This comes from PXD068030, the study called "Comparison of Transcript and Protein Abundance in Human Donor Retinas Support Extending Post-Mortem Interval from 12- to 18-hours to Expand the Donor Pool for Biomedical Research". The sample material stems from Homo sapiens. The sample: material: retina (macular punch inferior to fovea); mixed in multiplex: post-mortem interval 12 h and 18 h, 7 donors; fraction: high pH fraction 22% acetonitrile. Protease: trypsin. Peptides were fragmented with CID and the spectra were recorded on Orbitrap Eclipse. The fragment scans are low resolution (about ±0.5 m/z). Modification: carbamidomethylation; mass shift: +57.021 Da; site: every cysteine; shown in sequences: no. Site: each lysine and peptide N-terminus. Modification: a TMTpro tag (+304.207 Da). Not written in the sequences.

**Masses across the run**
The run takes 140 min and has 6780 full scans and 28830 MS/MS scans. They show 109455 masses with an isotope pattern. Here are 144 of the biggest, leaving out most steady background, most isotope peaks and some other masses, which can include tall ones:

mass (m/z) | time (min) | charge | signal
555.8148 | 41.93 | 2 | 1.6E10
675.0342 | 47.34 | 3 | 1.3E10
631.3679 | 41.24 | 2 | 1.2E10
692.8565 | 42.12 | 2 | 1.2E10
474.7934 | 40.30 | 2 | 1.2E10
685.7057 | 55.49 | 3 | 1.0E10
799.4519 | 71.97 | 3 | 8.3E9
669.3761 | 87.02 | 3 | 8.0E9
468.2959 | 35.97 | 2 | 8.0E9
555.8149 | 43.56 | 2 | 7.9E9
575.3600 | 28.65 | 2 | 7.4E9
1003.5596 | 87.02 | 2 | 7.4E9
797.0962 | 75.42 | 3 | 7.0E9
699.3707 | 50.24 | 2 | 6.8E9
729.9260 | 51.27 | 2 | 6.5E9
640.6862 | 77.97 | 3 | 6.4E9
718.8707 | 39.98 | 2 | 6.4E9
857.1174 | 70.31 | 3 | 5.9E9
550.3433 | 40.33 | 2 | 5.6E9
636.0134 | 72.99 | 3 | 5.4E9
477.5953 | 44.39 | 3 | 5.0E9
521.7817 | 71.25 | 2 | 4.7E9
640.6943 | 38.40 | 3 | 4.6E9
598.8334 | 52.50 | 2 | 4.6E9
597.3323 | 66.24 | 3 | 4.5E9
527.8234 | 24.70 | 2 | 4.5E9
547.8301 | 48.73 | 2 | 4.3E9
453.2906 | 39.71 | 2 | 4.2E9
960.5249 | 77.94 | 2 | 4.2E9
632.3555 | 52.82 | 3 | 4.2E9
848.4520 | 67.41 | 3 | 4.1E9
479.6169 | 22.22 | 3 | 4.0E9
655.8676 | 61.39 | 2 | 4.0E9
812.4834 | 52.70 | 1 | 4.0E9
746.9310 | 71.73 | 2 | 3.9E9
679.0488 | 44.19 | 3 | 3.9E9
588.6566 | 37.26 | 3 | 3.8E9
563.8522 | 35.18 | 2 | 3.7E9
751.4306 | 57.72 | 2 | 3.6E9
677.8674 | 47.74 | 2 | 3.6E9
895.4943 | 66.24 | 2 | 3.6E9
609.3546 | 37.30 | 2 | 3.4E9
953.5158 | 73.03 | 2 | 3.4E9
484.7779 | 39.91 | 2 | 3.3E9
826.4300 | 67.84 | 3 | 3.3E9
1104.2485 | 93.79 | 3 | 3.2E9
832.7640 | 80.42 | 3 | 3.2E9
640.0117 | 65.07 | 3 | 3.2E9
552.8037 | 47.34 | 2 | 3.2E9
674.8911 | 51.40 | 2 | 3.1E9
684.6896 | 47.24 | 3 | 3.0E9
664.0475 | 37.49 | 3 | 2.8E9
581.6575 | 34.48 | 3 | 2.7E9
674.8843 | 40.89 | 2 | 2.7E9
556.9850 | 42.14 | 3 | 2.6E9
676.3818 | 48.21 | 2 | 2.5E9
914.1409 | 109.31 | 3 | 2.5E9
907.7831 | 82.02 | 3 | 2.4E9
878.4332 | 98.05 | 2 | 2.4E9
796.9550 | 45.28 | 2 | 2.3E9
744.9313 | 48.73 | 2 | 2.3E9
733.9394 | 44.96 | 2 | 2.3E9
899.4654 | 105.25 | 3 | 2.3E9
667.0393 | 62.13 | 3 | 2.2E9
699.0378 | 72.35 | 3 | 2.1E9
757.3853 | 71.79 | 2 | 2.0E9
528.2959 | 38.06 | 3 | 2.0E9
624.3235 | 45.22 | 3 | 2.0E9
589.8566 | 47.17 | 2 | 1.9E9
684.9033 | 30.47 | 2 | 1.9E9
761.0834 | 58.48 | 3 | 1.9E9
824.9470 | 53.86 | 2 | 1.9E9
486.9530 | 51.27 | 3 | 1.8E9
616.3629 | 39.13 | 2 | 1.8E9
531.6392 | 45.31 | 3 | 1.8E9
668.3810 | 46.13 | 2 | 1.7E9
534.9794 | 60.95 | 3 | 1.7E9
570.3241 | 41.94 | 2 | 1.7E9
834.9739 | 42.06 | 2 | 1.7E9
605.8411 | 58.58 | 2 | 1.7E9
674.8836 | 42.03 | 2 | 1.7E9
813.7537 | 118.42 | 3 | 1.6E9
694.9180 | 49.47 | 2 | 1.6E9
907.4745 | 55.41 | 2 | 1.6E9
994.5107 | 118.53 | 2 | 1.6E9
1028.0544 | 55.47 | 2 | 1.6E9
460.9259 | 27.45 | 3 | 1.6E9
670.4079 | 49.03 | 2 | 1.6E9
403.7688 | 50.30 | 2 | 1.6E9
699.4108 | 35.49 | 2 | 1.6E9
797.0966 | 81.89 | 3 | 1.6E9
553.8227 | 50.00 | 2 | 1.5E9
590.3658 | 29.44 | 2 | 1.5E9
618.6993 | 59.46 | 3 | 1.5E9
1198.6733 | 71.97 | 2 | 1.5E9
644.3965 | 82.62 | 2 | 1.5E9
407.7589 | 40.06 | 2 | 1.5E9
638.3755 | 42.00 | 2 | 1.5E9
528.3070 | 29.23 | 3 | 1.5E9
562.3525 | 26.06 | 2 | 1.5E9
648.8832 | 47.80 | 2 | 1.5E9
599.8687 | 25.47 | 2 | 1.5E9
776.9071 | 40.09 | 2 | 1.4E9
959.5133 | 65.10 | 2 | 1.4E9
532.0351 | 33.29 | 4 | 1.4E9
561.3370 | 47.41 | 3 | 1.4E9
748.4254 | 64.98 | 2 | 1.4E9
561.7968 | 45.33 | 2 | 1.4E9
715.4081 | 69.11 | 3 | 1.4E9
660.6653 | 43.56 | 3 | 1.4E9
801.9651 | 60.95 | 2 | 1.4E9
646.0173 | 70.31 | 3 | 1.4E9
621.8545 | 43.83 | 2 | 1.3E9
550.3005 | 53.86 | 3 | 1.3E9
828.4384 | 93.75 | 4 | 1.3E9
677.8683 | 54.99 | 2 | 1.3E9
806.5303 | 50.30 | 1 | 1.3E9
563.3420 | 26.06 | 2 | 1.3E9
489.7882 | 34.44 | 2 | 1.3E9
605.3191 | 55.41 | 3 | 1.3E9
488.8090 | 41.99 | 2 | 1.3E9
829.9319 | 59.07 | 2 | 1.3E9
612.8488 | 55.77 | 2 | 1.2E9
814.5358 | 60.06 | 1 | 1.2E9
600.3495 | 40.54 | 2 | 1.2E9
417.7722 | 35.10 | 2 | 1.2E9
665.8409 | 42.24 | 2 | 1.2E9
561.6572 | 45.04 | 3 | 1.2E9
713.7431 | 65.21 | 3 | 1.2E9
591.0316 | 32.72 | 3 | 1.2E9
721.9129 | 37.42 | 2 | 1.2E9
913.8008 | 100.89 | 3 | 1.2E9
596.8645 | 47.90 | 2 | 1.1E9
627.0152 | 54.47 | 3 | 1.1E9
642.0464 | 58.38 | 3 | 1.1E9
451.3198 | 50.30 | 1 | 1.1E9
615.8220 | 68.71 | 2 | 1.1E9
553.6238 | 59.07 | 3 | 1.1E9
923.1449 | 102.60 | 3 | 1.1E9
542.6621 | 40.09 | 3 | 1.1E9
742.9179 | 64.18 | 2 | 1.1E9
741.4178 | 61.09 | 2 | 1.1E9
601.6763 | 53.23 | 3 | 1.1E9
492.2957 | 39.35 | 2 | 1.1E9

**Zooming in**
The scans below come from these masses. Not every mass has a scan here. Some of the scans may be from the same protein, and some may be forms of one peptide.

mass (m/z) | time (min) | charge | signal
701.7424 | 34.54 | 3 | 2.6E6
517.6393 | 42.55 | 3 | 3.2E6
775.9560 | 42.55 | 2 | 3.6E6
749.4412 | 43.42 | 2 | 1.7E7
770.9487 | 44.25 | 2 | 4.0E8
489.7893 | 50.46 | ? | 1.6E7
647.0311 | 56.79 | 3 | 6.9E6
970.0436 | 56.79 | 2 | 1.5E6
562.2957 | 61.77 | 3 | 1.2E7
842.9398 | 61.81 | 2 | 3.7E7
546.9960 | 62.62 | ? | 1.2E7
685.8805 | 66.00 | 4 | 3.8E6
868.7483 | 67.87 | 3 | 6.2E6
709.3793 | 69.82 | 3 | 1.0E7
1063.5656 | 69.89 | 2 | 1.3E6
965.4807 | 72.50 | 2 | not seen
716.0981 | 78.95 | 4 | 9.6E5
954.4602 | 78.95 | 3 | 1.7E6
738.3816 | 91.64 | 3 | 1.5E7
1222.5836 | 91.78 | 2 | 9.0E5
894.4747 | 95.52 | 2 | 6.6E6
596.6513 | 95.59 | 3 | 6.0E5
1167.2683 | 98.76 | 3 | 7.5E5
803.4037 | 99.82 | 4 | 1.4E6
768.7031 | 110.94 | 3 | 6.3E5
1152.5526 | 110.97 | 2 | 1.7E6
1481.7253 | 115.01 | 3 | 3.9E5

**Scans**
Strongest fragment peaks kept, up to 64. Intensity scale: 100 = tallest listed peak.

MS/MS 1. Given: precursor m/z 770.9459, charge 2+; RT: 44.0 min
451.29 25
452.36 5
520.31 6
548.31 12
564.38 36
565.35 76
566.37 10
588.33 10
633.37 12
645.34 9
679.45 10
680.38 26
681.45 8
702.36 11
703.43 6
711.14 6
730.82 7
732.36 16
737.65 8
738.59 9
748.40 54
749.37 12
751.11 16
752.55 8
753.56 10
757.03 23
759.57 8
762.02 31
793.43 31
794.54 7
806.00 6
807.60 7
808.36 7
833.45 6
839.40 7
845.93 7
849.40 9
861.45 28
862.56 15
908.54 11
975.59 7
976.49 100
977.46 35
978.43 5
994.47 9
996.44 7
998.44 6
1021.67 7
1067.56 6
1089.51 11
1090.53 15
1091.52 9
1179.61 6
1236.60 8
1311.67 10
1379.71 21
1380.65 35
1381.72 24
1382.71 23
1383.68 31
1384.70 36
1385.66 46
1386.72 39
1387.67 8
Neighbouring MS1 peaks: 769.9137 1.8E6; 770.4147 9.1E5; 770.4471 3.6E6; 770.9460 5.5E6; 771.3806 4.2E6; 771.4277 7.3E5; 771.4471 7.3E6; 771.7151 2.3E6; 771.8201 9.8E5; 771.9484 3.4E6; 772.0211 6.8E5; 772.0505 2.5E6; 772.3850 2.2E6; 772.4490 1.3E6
What each peak is: 451.29 y(1); 452.36 y(1) M+1; 520.31 b(2); 548.31 y(2)-NH3; 565.35 y(2); 566.37 y(2) M+1; 633.37 b(3); 680.38 y(3); 681.45 y(3) M+1; 748.40 b(4); 749.37 b(4) M+1; 762.02 precursor-H2O(2+); 793.43 y(4); 794.54 y(4) M+1; 833.45 a(5); 861.45 b(5); 862.56 b(5) M+1; 908.54 y(5); 976.49 b(6); 977.46 b(6) M+1; 1021.67 y(6); 1090.53 b(7); 1091.52 b(7) M+1
Proposed peptides:
1. SQLDIN(deam)NK: 95%

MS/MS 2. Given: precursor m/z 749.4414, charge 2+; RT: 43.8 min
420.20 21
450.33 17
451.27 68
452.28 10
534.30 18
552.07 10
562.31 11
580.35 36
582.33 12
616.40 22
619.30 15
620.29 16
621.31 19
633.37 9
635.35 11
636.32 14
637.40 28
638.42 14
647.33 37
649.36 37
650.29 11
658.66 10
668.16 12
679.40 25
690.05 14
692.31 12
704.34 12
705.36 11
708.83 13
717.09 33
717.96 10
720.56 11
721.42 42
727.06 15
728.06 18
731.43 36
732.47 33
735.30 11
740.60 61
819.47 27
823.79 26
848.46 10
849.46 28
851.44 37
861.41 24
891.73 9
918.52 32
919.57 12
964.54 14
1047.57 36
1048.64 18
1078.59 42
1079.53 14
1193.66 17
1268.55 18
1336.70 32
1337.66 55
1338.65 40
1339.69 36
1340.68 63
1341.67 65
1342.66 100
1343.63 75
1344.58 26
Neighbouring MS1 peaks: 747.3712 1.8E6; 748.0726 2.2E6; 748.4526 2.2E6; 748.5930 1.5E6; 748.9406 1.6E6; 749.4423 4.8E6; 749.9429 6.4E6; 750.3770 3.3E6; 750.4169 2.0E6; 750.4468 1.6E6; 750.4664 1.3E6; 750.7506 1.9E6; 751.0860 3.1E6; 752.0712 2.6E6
What each peak is: 420.20 b(1); 451.27 y(1); 452.28 y(1) M+1; 534.30 b(2); 562.31 y(2)-H2O; 580.35 y(2); 619.30 a(3); 647.33 b(3); 679.40 y(3); 740.60 precursor-H2O(2+); 819.47 b(5); 851.44 y(5); 918.52 b(6); 919.57 b(6) M+1; 964.54 y(6); 1047.57 b(7); 1048.64 b(7) M+1; 1078.59 y(7); 1079.53 y(7) M+1
Proposed peptides:
1. DNLTAVEK: 99%

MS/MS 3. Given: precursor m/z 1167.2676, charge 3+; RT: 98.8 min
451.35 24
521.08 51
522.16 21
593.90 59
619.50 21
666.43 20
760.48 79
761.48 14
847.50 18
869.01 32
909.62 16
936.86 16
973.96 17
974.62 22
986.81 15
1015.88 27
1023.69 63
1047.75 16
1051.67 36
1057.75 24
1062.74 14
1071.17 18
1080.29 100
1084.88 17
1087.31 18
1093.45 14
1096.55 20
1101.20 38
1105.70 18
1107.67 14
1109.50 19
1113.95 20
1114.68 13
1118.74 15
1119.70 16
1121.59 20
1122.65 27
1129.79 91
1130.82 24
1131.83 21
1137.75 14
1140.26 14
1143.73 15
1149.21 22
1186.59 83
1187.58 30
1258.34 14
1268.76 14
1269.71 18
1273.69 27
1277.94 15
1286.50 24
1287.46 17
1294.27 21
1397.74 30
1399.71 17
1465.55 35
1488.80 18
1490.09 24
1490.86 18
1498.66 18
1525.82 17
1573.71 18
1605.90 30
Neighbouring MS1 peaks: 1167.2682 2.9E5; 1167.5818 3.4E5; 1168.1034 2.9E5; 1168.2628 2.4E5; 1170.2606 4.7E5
What each peak is: 451.35 y(1); 593.90 y(8)(2+); 619.50 y(3); 666.43 b(3); 974.62 y(6)-H2O; 1057.75 b(16)(2+); 1062.74 b(7); 1105.70 y(17)(2+); 1186.59 y(8); 1187.58 y(8) M+1; 1273.69 y(9); 1490.09 b(24)(2+); 1605.90 b(12)
Proposed peptides:
1. FTLPGEIDIDSISYEELSPPDEEPAK: 90%

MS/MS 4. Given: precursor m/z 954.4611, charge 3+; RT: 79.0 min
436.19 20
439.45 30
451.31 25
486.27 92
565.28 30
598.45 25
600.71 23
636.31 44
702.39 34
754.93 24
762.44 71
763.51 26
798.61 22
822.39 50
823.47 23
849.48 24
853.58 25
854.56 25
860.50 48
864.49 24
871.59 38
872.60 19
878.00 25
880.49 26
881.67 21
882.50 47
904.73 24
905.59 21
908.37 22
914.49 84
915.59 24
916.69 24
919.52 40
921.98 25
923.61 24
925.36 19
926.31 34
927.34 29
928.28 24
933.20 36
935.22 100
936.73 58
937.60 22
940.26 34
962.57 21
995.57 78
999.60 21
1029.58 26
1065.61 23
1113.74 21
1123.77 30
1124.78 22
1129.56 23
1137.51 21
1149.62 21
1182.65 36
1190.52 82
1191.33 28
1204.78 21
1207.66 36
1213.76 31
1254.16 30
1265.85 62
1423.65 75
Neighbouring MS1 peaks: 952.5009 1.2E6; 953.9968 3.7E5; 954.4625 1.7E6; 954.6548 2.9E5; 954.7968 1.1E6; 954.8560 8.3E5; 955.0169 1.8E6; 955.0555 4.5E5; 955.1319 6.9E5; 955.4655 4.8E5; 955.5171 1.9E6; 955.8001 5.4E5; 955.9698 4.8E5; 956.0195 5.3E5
What each peak is: 436.19 y(3); 565.28 y(4); 636.31 y(5); 762.44 b(4); 822.39 y(7); 823.47 y(7) M+1; 849.48 b(5); 878.00 b(13)(2+); 921.98 y(15)(2+); 962.57 b(6); 1113.74 b(17)(2+); 1182.65 b(8); 1204.78 b(19)-H2O(2+); 1213.76 b(19)(2+)
Proposed peptides:
1. ACLISLGYDVENDR(cit)QGEAEFNR: 85%

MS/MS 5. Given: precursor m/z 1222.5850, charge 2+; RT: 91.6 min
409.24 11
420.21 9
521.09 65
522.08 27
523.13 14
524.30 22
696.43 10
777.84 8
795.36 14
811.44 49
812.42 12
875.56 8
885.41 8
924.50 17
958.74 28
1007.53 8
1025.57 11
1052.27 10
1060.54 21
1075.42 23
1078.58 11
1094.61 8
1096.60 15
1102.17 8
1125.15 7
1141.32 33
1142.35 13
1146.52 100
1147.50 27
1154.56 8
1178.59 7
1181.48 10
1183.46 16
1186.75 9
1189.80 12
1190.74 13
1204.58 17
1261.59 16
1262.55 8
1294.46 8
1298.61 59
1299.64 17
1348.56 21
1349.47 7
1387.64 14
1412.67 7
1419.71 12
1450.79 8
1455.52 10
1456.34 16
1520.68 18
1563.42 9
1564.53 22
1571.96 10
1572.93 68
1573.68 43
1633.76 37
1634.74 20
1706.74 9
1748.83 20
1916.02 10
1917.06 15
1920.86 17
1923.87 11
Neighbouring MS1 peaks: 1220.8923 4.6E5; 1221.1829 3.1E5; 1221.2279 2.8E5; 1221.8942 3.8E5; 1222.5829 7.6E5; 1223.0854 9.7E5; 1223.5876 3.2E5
What each peak is: 409.24 y(3); 420.21 b(1); 524.30 y(4); 696.43 b(3); 811.44 b(4); 812.42 b(4) M+1; 885.41 y(7); 924.50 b(5); 1007.53 b(6)-H2O; 1025.57 b(6); 1078.58 b(7)-H2O; 1096.60 b(7); 1146.52 y(9); 1147.50 y(9) M+1; 1261.59 y(10); 1262.55 y(10) M+1; 1298.61 b(9); 1299.64 b(9) M+1; 1348.56 y(11); 1349.47 y(11) M+1; 1412.67 b(10); 1419.71 y(12); 1520.68 y(13); 1633.76 y(14); 1634.74 y(14) M+1; 1706.74 b(12); 1748.83 y(15); 1920.86 b(14)
Proposed peptides:
1. DYLDLTASN(deam)NFFVDDYAR: 98%

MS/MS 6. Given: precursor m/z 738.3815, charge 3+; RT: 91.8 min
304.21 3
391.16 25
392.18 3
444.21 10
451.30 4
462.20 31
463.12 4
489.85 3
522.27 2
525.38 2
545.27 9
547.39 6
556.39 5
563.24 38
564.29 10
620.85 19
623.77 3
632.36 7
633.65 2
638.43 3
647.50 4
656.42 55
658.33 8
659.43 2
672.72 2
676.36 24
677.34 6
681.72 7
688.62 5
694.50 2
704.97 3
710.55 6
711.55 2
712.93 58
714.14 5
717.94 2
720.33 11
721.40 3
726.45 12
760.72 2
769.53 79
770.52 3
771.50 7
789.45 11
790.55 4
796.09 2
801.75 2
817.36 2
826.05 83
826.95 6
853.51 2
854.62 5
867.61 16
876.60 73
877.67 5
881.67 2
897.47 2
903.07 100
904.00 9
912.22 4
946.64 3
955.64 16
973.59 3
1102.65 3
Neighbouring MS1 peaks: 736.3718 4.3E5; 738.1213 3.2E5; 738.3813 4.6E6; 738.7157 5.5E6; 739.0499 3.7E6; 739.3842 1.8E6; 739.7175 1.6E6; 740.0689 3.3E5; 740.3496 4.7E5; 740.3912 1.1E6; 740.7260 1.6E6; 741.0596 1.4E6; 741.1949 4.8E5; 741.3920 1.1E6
What each peak is: 304.21 y(2); 391.16 y(3); 392.18 y(3) M+1; 444.21 y(4)-H2O; 462.20 y(4); 463.12 y(4) M+1; 545.27 y(5)-H2O; 563.24 y(5); 564.29 y(5) M+1; 620.85 b(8)(2+); 656.42 b(9)(2+); 658.33 y(6)-H2O; 659.43 y(6)-H2O M+1; 676.36 y(6); 712.93 b(10)(2+); 769.53 b(11)(2+); 771.50 y(7)-H2O; 789.45 y(7); 790.55 y(7) M+1; 826.05 b(12)(2+); 867.61 b(13)-H2O(2+); 876.60 b(13)(2+); 897.47 b(5); 903.07 b(14)-H2O(2+); 955.64 b(15)(2+); 973.59 y(9); 1102.65 y(10)
Proposed peptides:
1. TCESDTLEALLLTASER: 99%

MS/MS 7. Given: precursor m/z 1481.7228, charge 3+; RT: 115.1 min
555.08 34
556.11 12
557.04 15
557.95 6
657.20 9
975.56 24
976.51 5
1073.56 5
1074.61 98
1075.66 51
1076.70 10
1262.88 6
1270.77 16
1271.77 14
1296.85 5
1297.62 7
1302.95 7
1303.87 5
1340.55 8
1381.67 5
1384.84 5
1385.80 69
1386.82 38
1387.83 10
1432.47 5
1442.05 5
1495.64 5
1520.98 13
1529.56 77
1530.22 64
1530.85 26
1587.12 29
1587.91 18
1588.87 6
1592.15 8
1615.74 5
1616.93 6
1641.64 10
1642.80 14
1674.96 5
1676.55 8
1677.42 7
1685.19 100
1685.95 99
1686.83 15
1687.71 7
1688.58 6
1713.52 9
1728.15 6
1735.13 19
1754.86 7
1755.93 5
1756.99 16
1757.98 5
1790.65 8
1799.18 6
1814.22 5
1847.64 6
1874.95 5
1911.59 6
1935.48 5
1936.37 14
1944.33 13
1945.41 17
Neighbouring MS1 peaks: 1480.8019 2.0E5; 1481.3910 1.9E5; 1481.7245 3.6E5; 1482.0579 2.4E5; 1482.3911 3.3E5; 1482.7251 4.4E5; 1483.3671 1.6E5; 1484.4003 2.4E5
What each peak is: 975.56 b(6); 976.51 b(6) M+1; 1073.56 y(11)-H2O; 1074.61 b(7); 1075.66 b(7) M+1; 1270.77 b(9); 1271.77 b(9) M+1; 1340.55 y(25)(2+); 1385.80 b(10); 1386.82 b(10) M+1; 1495.64 y(14); 1520.98 y(29)-H2O(2+); 1529.56 y(29)(2+); 1587.12 y(30)(2+); 1642.80 y(15); 1685.19 y(32)(2+); 1735.13 y(33)(2+); 1790.65 y(34)-H2O(2+); 1911.59 y(36)-H2O(2+); 1935.48 b(33)(2+)
Proposed peptides:
1. GLEELEVPVDPPPSSPAQEALDLLFN(deam)CESTEEASGSPAR: 55%

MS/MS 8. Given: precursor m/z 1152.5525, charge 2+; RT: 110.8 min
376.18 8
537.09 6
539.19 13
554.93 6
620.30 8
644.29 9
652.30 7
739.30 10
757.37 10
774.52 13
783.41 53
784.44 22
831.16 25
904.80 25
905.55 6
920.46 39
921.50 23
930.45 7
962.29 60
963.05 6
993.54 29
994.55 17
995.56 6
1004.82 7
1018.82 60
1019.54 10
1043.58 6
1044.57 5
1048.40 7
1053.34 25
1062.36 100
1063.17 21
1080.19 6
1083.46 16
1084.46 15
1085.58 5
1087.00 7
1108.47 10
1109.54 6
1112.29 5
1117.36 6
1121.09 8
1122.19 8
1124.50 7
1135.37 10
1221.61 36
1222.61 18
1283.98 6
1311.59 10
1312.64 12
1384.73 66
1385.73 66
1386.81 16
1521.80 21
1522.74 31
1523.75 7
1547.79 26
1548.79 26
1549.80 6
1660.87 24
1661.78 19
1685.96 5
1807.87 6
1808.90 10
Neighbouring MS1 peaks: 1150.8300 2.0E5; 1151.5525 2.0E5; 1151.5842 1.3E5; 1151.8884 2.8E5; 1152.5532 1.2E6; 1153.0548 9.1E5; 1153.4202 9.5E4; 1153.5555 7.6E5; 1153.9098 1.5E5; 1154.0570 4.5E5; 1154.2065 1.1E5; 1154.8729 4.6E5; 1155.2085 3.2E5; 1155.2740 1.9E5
What each peak is: 376.18 b(1); 620.30 b(3); 644.29 y(5); 739.30 y(6)-H2O; 757.37 y(6); 783.41 b(4); 784.44 b(4) M+1; 920.46 y(7); 921.50 y(7) M+1; 993.54 b(6); 994.55 b(6) M+1; 1083.46 y(8); 1108.47 b(7); 1109.54 b(7) M+1; 1221.61 b(8); 1222.61 b(8) M+1; 1311.59 y(10); 1384.73 b(9); 1385.73 b(9) M+1; 1521.80 y(12); 1547.79 b(10); 1548.79 b(10) M+1; 1660.87 b(11); 1661.78 b(11) M+1; 1807.87 b(12)
Proposed peptides:
1. AEDYPIDLYYLM(ox)DLSY: 99%

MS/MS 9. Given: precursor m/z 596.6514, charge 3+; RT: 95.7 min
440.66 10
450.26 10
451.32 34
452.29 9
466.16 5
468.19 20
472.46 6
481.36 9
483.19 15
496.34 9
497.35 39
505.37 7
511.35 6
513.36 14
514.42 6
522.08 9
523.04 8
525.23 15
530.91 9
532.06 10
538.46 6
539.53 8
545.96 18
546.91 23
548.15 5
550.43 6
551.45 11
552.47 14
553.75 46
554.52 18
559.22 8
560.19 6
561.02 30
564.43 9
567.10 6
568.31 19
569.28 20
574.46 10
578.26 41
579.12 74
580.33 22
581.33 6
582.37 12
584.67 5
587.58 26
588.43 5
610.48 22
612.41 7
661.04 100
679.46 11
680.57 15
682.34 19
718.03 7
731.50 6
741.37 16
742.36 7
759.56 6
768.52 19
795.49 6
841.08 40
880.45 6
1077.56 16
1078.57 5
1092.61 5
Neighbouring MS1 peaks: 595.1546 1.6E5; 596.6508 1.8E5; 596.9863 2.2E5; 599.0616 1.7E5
What each peak is: 450.26 y(5)-H2O; 468.19 y(5); 497.35 b(6)(2+); 553.75 b(7)(2+); 569.28 y(6); 610.48 b(8)(2+); 661.04 b(9)(2+); 680.57 b(10)-H2O(2+); 682.34 y(7); 718.03 b(11)(2+); 759.56 b(12)-H2O(2+); 768.52 b(12)(2+); 795.49 y(8); 841.08 b(13)-H2O(2+); 880.45 b(5)
Proposed peptides:
1. DPAYELLITGGTYA: 90%

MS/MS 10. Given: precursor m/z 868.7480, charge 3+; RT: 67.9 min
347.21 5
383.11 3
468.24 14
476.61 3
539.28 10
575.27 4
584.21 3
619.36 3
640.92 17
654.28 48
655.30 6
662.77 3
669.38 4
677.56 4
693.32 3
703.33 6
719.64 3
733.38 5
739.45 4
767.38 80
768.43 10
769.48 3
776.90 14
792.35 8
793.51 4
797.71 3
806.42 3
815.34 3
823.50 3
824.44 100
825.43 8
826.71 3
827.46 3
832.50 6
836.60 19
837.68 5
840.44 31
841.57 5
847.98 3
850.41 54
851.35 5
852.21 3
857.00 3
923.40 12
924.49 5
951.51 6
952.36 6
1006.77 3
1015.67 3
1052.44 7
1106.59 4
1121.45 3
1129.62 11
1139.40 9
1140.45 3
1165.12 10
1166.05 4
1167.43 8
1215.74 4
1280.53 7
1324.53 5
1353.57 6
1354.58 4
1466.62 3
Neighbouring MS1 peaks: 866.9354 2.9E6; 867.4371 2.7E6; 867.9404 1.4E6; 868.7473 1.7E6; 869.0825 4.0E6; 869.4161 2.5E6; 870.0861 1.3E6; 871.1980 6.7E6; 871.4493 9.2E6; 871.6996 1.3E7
What each peak is: 347.21 y(3); 575.27 y(5); 640.92 b(8)(2+); 654.28 y(12)-H2O(2+) or y(12)-NH3(2+); 662.77 y(12)(2+); 693.32 b(3); 703.33 y(6); 733.38 b(10)(2+); 776.90 b(11)(2+); 792.35 b(4); 793.51 b(4) M+1; 923.40 y(8); 924.49 y(8) M+1; 951.51 b(14)(2+); 1052.44 y(9); 1129.62 b(17)(2+); 1139.40 y(10); 1140.45 y(10) M+1; 1165.12 b(18)(2+); 1167.43 b(7); 1280.53 b(8); 1324.53 y(12)
Proposed peptides:
1. SWDVCSQLGQSEGYQDLATR: 99%

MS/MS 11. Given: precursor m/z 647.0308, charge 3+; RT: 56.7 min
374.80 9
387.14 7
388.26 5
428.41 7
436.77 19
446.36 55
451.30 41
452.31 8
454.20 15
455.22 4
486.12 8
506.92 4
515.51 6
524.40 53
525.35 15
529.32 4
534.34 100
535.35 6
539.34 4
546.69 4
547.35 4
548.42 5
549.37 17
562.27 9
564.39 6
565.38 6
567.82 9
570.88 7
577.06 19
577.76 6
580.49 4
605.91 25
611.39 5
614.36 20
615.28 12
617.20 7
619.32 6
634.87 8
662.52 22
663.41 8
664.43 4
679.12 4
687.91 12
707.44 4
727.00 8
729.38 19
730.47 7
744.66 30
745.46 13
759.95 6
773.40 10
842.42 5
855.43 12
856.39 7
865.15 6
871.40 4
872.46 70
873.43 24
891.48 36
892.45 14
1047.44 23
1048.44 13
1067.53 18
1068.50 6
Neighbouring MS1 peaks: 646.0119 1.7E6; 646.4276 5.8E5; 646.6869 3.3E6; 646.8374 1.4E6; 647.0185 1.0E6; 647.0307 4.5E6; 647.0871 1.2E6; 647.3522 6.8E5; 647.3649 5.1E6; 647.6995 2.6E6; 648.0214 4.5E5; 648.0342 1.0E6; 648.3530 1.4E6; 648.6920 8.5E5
What each peak is: 436.77 b(6)(2+); 451.30 y(1); 452.31 y(1) M+1; 486.12 y(6)(2+); 534.34 y(7)(2+); 549.37 b(9)(2+); 605.91 b(10)(2+); 614.36 y(2); 619.32 y(9)(2+); 729.38 y(3); 730.47 y(3) M+1; 773.40 b(5); 842.42 y(4); 855.43 b(6)-NH3; 856.39 b(6)-NH3 M+1; 872.46 b(6); 873.43 b(6) M+1; 1067.53 y(7); 1068.50 y(7) M+1
Proposed peptides:
1. QGPDAVPGALDYK: 99%

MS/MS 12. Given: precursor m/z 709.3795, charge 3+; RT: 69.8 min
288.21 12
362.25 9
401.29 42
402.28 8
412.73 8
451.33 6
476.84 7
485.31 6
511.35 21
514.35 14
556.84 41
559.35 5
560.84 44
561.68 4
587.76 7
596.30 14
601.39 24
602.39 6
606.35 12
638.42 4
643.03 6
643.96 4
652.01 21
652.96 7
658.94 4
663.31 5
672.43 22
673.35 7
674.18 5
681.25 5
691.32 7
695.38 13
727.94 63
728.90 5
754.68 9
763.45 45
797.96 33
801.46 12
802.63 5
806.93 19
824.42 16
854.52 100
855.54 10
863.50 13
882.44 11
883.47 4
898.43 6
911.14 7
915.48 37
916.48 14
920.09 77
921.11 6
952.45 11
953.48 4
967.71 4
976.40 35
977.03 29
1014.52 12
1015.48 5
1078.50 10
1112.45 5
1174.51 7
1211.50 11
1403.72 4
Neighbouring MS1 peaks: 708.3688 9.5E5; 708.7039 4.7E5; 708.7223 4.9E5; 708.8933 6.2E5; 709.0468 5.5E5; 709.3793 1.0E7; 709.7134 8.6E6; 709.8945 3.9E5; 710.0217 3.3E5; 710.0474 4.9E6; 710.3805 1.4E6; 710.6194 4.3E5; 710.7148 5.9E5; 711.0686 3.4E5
What each peak is: 288.21 y(2); 401.29 y(3); 402.28 y(3) M+1; 514.35 y(4); 556.84 b(6)(2+); 587.76 y(10)(2+); 596.30 b(2); 601.39 y(5); 602.39 y(5) M+1; 606.35 b(7)(2+); 652.01 y(11)(2+); 663.31 b(8)(2+); 672.43 y(6); 673.35 y(6) M+1; 695.38 b(3); 727.94 b(9)(2+); 763.45 b(10)(2+); 797.96 b(11)-H2O(2+); 801.46 y(7); 802.63 y(7) M+1; 806.93 b(11)(2+); 824.42 b(4); 854.52 b(12)-H2O(2+); 863.50 b(12)(2+); 898.43 y(8)-NH3; 915.48 y(8); 916.48 y(8) M+1; 920.09 b(13)(2+); 952.45 b(5); 953.48 b(5) M+1; 976.40 b(14)(2+); 1014.52 y(9); 1015.48 y(9) M+1; 1112.45 b(6); 1174.51 y(10); 1211.50 b(7)
Proposed peptides:
1. YQVEQCVNEASIIIR: 99%

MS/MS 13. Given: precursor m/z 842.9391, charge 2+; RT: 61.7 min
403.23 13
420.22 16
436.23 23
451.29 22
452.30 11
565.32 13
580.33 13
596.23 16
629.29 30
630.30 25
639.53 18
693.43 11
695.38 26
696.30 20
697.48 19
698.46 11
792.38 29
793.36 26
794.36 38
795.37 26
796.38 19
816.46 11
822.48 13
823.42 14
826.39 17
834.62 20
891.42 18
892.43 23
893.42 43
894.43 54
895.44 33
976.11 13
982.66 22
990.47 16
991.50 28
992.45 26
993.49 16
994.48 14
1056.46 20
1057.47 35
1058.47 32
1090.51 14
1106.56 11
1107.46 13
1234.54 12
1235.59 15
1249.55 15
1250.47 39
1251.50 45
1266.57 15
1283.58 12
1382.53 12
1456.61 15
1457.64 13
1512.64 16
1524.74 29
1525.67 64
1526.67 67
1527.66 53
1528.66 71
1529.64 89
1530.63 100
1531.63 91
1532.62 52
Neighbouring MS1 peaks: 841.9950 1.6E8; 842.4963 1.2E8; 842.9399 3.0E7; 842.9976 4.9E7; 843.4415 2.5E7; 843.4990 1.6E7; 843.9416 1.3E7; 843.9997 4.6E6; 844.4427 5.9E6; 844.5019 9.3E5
What each peak is: 403.23 y(3); 436.23 b(1); 596.23 b(2); 629.29 y(5); 695.38 b(3); 792.38 y(6); 794.36 b(4); 891.42 y(7); 893.42 b(5); 990.47 y(8); 1056.46 b(6); 1249.55 y(10)
Proposed peptides:
1. MCVVVYPEVER: 90%

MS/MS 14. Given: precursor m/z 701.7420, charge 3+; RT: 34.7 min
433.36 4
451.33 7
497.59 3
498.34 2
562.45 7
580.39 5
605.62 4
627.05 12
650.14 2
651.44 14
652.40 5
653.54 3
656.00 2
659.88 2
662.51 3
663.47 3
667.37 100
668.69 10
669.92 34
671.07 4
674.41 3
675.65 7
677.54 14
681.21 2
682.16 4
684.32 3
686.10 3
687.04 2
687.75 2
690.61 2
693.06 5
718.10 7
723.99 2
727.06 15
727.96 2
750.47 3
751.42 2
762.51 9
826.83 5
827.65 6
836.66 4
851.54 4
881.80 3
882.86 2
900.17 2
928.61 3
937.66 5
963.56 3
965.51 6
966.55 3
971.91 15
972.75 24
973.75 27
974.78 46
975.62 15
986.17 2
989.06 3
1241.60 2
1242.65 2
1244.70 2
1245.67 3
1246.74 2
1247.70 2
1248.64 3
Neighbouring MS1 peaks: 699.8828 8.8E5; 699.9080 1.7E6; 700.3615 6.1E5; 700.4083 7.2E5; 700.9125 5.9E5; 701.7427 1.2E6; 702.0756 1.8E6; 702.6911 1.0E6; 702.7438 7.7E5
What each peak is: 451.33 y(1); 580.39 y(2); 627.05 b(5)(2+); 651.44 y(3); 652.40 y(3) M+1; 668.69 b(6)-H2O(2+); 677.54 b(6)(2+); 727.06 b(7)(2+); 750.47 y(4); 762.51 b(8)(2+); 851.54 y(5)
Proposed peptides:
1. QKEEETVAEK: 99%

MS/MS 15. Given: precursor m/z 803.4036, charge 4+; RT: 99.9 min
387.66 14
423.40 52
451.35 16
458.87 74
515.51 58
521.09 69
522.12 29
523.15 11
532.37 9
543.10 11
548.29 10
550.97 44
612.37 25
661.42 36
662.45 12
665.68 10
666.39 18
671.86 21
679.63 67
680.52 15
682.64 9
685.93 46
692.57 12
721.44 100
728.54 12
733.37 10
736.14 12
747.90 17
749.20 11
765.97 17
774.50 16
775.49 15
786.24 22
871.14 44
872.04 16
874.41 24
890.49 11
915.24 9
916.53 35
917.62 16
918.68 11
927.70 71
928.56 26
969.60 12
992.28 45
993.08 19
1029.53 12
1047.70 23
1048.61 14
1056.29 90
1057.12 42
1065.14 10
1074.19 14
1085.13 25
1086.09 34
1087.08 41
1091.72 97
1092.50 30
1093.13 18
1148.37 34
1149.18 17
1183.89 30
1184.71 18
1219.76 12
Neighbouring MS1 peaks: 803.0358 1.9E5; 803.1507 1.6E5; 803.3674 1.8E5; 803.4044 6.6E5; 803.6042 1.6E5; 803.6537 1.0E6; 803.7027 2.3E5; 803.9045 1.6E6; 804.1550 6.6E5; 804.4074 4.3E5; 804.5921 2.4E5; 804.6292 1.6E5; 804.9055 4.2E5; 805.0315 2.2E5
What each peak is: 543.10 y(13)(3+); 661.42 b(3); 662.45 b(3) M+1; 749.20 y(12)(2+); 765.97 y(19)(3+); 774.50 b(4); 871.14 y(14)(2+); 916.53 b(6); 917.62 b(6) M+1; 927.70 y(15)(2+); 992.28 y(16)(2+); 1029.53 b(7); 1056.29 y(17)(2+); 1091.72 y(18)(2+); 1148.37 y(19)(2+); 1183.89 y(20)(2+)
Proposed peptides:
1. VEQIAAIAQELNELDYYDSHN(deam)VNTR: 35%
2. VEQIAAIAQELN(deam)ELDYYDSHNVNTR: 30%
3. VEQIAAIAQELNELDYYDSHNVN(deam)TR: 20%

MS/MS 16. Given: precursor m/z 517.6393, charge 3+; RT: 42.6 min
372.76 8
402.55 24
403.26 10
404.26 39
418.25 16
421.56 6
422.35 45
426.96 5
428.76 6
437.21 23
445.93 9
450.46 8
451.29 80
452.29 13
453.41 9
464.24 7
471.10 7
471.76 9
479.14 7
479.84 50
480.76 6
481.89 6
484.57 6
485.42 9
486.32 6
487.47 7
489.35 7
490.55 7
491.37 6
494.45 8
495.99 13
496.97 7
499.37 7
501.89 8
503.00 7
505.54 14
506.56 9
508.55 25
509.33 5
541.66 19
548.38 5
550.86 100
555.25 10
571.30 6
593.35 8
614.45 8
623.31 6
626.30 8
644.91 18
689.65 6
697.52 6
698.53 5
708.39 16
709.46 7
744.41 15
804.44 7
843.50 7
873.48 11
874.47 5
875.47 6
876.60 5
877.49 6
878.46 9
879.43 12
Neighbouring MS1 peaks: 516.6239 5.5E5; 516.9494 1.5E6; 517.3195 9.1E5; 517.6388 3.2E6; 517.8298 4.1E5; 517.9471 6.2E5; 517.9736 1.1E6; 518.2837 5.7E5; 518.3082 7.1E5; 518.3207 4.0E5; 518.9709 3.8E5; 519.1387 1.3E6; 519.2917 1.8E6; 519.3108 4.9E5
What each peak is: 372.76 b(4)(2+); 404.26 b(1) or y(5)(2+); 422.35 b(5)(2+); 451.29 y(1); 452.29 y(1) M+1; 479.84 b(6)(2+); 550.86 b(8)(2+); 593.35 y(3); 708.39 y(4); 709.46 y(4) M+1; 744.41 b(4); 843.50 b(5)
Proposed peptides:
1. VPENVDAAK: 99%

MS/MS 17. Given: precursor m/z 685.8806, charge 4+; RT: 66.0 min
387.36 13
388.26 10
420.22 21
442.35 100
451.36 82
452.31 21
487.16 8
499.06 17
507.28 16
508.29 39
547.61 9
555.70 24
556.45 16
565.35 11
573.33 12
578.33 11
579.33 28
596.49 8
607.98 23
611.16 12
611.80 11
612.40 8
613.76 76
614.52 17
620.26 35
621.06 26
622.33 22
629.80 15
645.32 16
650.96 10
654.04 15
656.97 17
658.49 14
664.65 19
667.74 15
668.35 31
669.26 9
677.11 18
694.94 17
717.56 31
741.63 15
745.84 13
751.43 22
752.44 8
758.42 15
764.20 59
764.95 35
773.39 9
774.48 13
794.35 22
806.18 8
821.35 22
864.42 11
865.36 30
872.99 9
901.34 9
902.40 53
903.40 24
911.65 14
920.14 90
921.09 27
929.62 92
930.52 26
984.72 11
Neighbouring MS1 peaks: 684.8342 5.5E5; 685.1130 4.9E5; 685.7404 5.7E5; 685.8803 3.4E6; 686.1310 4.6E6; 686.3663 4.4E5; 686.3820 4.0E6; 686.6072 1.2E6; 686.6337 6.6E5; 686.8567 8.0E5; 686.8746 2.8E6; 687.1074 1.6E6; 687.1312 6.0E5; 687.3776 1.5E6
What each peak is: 420.22 b(1); 442.35 y(2)(2+); 451.36 y(1); 452.31 y(1) M+1; 613.76 y(10)(3+); 645.32 b(3); 694.94 b(9)(2+); 741.63 y(7)(2+); 751.43 b(10)(2+); 773.39 b(4); 806.18 y(8)(2+); 872.99 b(12)(2+); 902.40 b(5); 903.40 b(5) M+1; 920.14 y(10)(2+); 929.62 b(13)(2+); 984.72 y(11)(2+)
Proposed peptides:
1. DPQQEPMEEIENLKK: 99%

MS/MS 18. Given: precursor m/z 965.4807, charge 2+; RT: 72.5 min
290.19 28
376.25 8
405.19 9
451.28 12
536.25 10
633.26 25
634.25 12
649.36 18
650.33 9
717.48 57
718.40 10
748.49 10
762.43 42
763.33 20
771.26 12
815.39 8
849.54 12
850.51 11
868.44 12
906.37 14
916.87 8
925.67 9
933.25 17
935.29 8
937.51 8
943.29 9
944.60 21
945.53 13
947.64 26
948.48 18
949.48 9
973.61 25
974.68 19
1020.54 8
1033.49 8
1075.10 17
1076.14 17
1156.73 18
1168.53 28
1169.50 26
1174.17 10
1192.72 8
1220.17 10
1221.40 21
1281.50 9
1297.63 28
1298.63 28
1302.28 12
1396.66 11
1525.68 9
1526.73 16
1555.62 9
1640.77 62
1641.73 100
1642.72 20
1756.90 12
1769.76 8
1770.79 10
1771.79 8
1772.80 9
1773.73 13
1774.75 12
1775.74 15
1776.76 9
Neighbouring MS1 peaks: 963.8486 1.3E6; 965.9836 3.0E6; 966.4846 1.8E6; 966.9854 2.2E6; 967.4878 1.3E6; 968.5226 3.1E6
What each peak is: 290.19 y(2); 376.25 b(1); 405.19 y(3); 536.25 b(2); 633.26 y(5); 634.25 y(5) M+1; 649.36 b(3); 650.33 b(3) M+1; 762.43 b(4); 763.33 b(4) M+1; 849.54 b(5); 944.60 b(6)-H2O; 945.53 b(6)-H2O M+1; 1168.53 y(10); 1169.50 y(10) M+1; 1281.50 y(11); 1297.63 b(9); 1298.63 b(9) M+1; 1396.66 b(10); 1525.68 b(11); 1640.77 b(12)
Proposed peptides:
1. ACLISLGYDVEN(deam)DR: 99%

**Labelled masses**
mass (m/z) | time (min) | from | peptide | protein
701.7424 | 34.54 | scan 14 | QKEEETVAEK | MAP9
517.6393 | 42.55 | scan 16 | VPENVDAAK | NBAS
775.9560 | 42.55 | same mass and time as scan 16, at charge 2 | VPENVDAAK | NBAS
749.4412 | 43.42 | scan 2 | DNLTAVEK | MAP9
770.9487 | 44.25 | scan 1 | SQLDIN(deam)NK | DNM1L
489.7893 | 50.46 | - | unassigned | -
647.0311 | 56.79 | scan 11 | QGPDAVPGALDYK | ACTN4
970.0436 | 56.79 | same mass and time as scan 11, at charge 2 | QGPDAVPGALDYK | ACTN4
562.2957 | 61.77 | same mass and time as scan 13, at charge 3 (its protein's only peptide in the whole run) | MCVVVYPEVER | SLC7A8 (rests on one peptide)
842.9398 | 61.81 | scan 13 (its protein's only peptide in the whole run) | MCVVVYPEVER | SLC7A8 (rests on one peptide)
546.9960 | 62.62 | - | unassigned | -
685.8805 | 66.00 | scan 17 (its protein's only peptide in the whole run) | DPQQEPMEEIENLKK | PCM1 (rests on one peptide)
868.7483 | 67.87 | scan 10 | SWDVCSQLGQSEGYQDLATR | NBAS
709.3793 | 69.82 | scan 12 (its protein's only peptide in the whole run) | YQVEQCVNEASIIIR | STRBP (rests on one peptide)
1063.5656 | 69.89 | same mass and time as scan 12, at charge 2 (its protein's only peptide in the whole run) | YQVEQCVNEASIIIR | STRBP (rests on one peptide)
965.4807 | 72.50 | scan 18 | ACLISLGYDVEN(deam)DR | ACTN4
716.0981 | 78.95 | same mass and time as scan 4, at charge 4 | ACLISLGYDVENDR(cit)QGEAEFNR | ACTN4
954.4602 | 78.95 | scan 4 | ACLISLGYDVENDR(cit)QGEAEFNR | ACTN4
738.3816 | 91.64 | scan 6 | TCESDTLEALLLTASER | UGGT1
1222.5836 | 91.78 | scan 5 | DYLDLTASN(deam)NFFVDDYAR | UGGT1
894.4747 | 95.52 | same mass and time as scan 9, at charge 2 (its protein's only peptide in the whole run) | DPAYELLITGGTYA | TSPAN3 (rests on one peptide)
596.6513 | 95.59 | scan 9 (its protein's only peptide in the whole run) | DPAYELLITGGTYA | TSPAN3 (rests on one peptide)
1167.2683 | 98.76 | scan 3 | FTLPGEIDIDSISYEELSPPDEEPAK | NBAS
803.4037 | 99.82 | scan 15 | VEQIAAIAQELNELDYYDSHN(deam)VNTR (site uncertain) | ACTN4
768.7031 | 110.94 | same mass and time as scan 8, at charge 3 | AEDYPIDLYYLM(ox)DLSY | ITGB1
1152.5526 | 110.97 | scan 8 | AEDYPIDLYYLM(ox)DLSY | ITGB1
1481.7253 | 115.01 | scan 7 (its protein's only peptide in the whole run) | GLEELEVPVDPPPSSPAQEALDLLFN(deam)CESTEEASGSPAR (uncertain) | SNX15, if the peptide is right (rests on one peptide)

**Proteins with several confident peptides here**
- Scans 2 and 14: 2 peptides of Microtubule-associated protein 9 (MAP9, Q49MG5). These scans cover residues 543-552 and 555-562 of its 647 residues.
- Scans 3, 10 and 16: 3 peptides of NBAS subunit of NRZ tethering complex (NBAS, A2RRP1). These scans cover residues 592-600, 627-652 and 1315-1334 of its 2371 residues.
- Scans 4, 11, 15 and 18: 4 peptides of Alpha-actinin-4 (ACTN4, O43707). These scans cover residues 470-494, 792-813 and 887-899 of its 911 residues.
- Scans 5 and 6: 2 peptides of UDP-glucose:glycoprotein glucosyltransferase 1 (UGGT1, Q9NYU2). These scans cover residues 158-174 and 705-722 of its 1555 residues.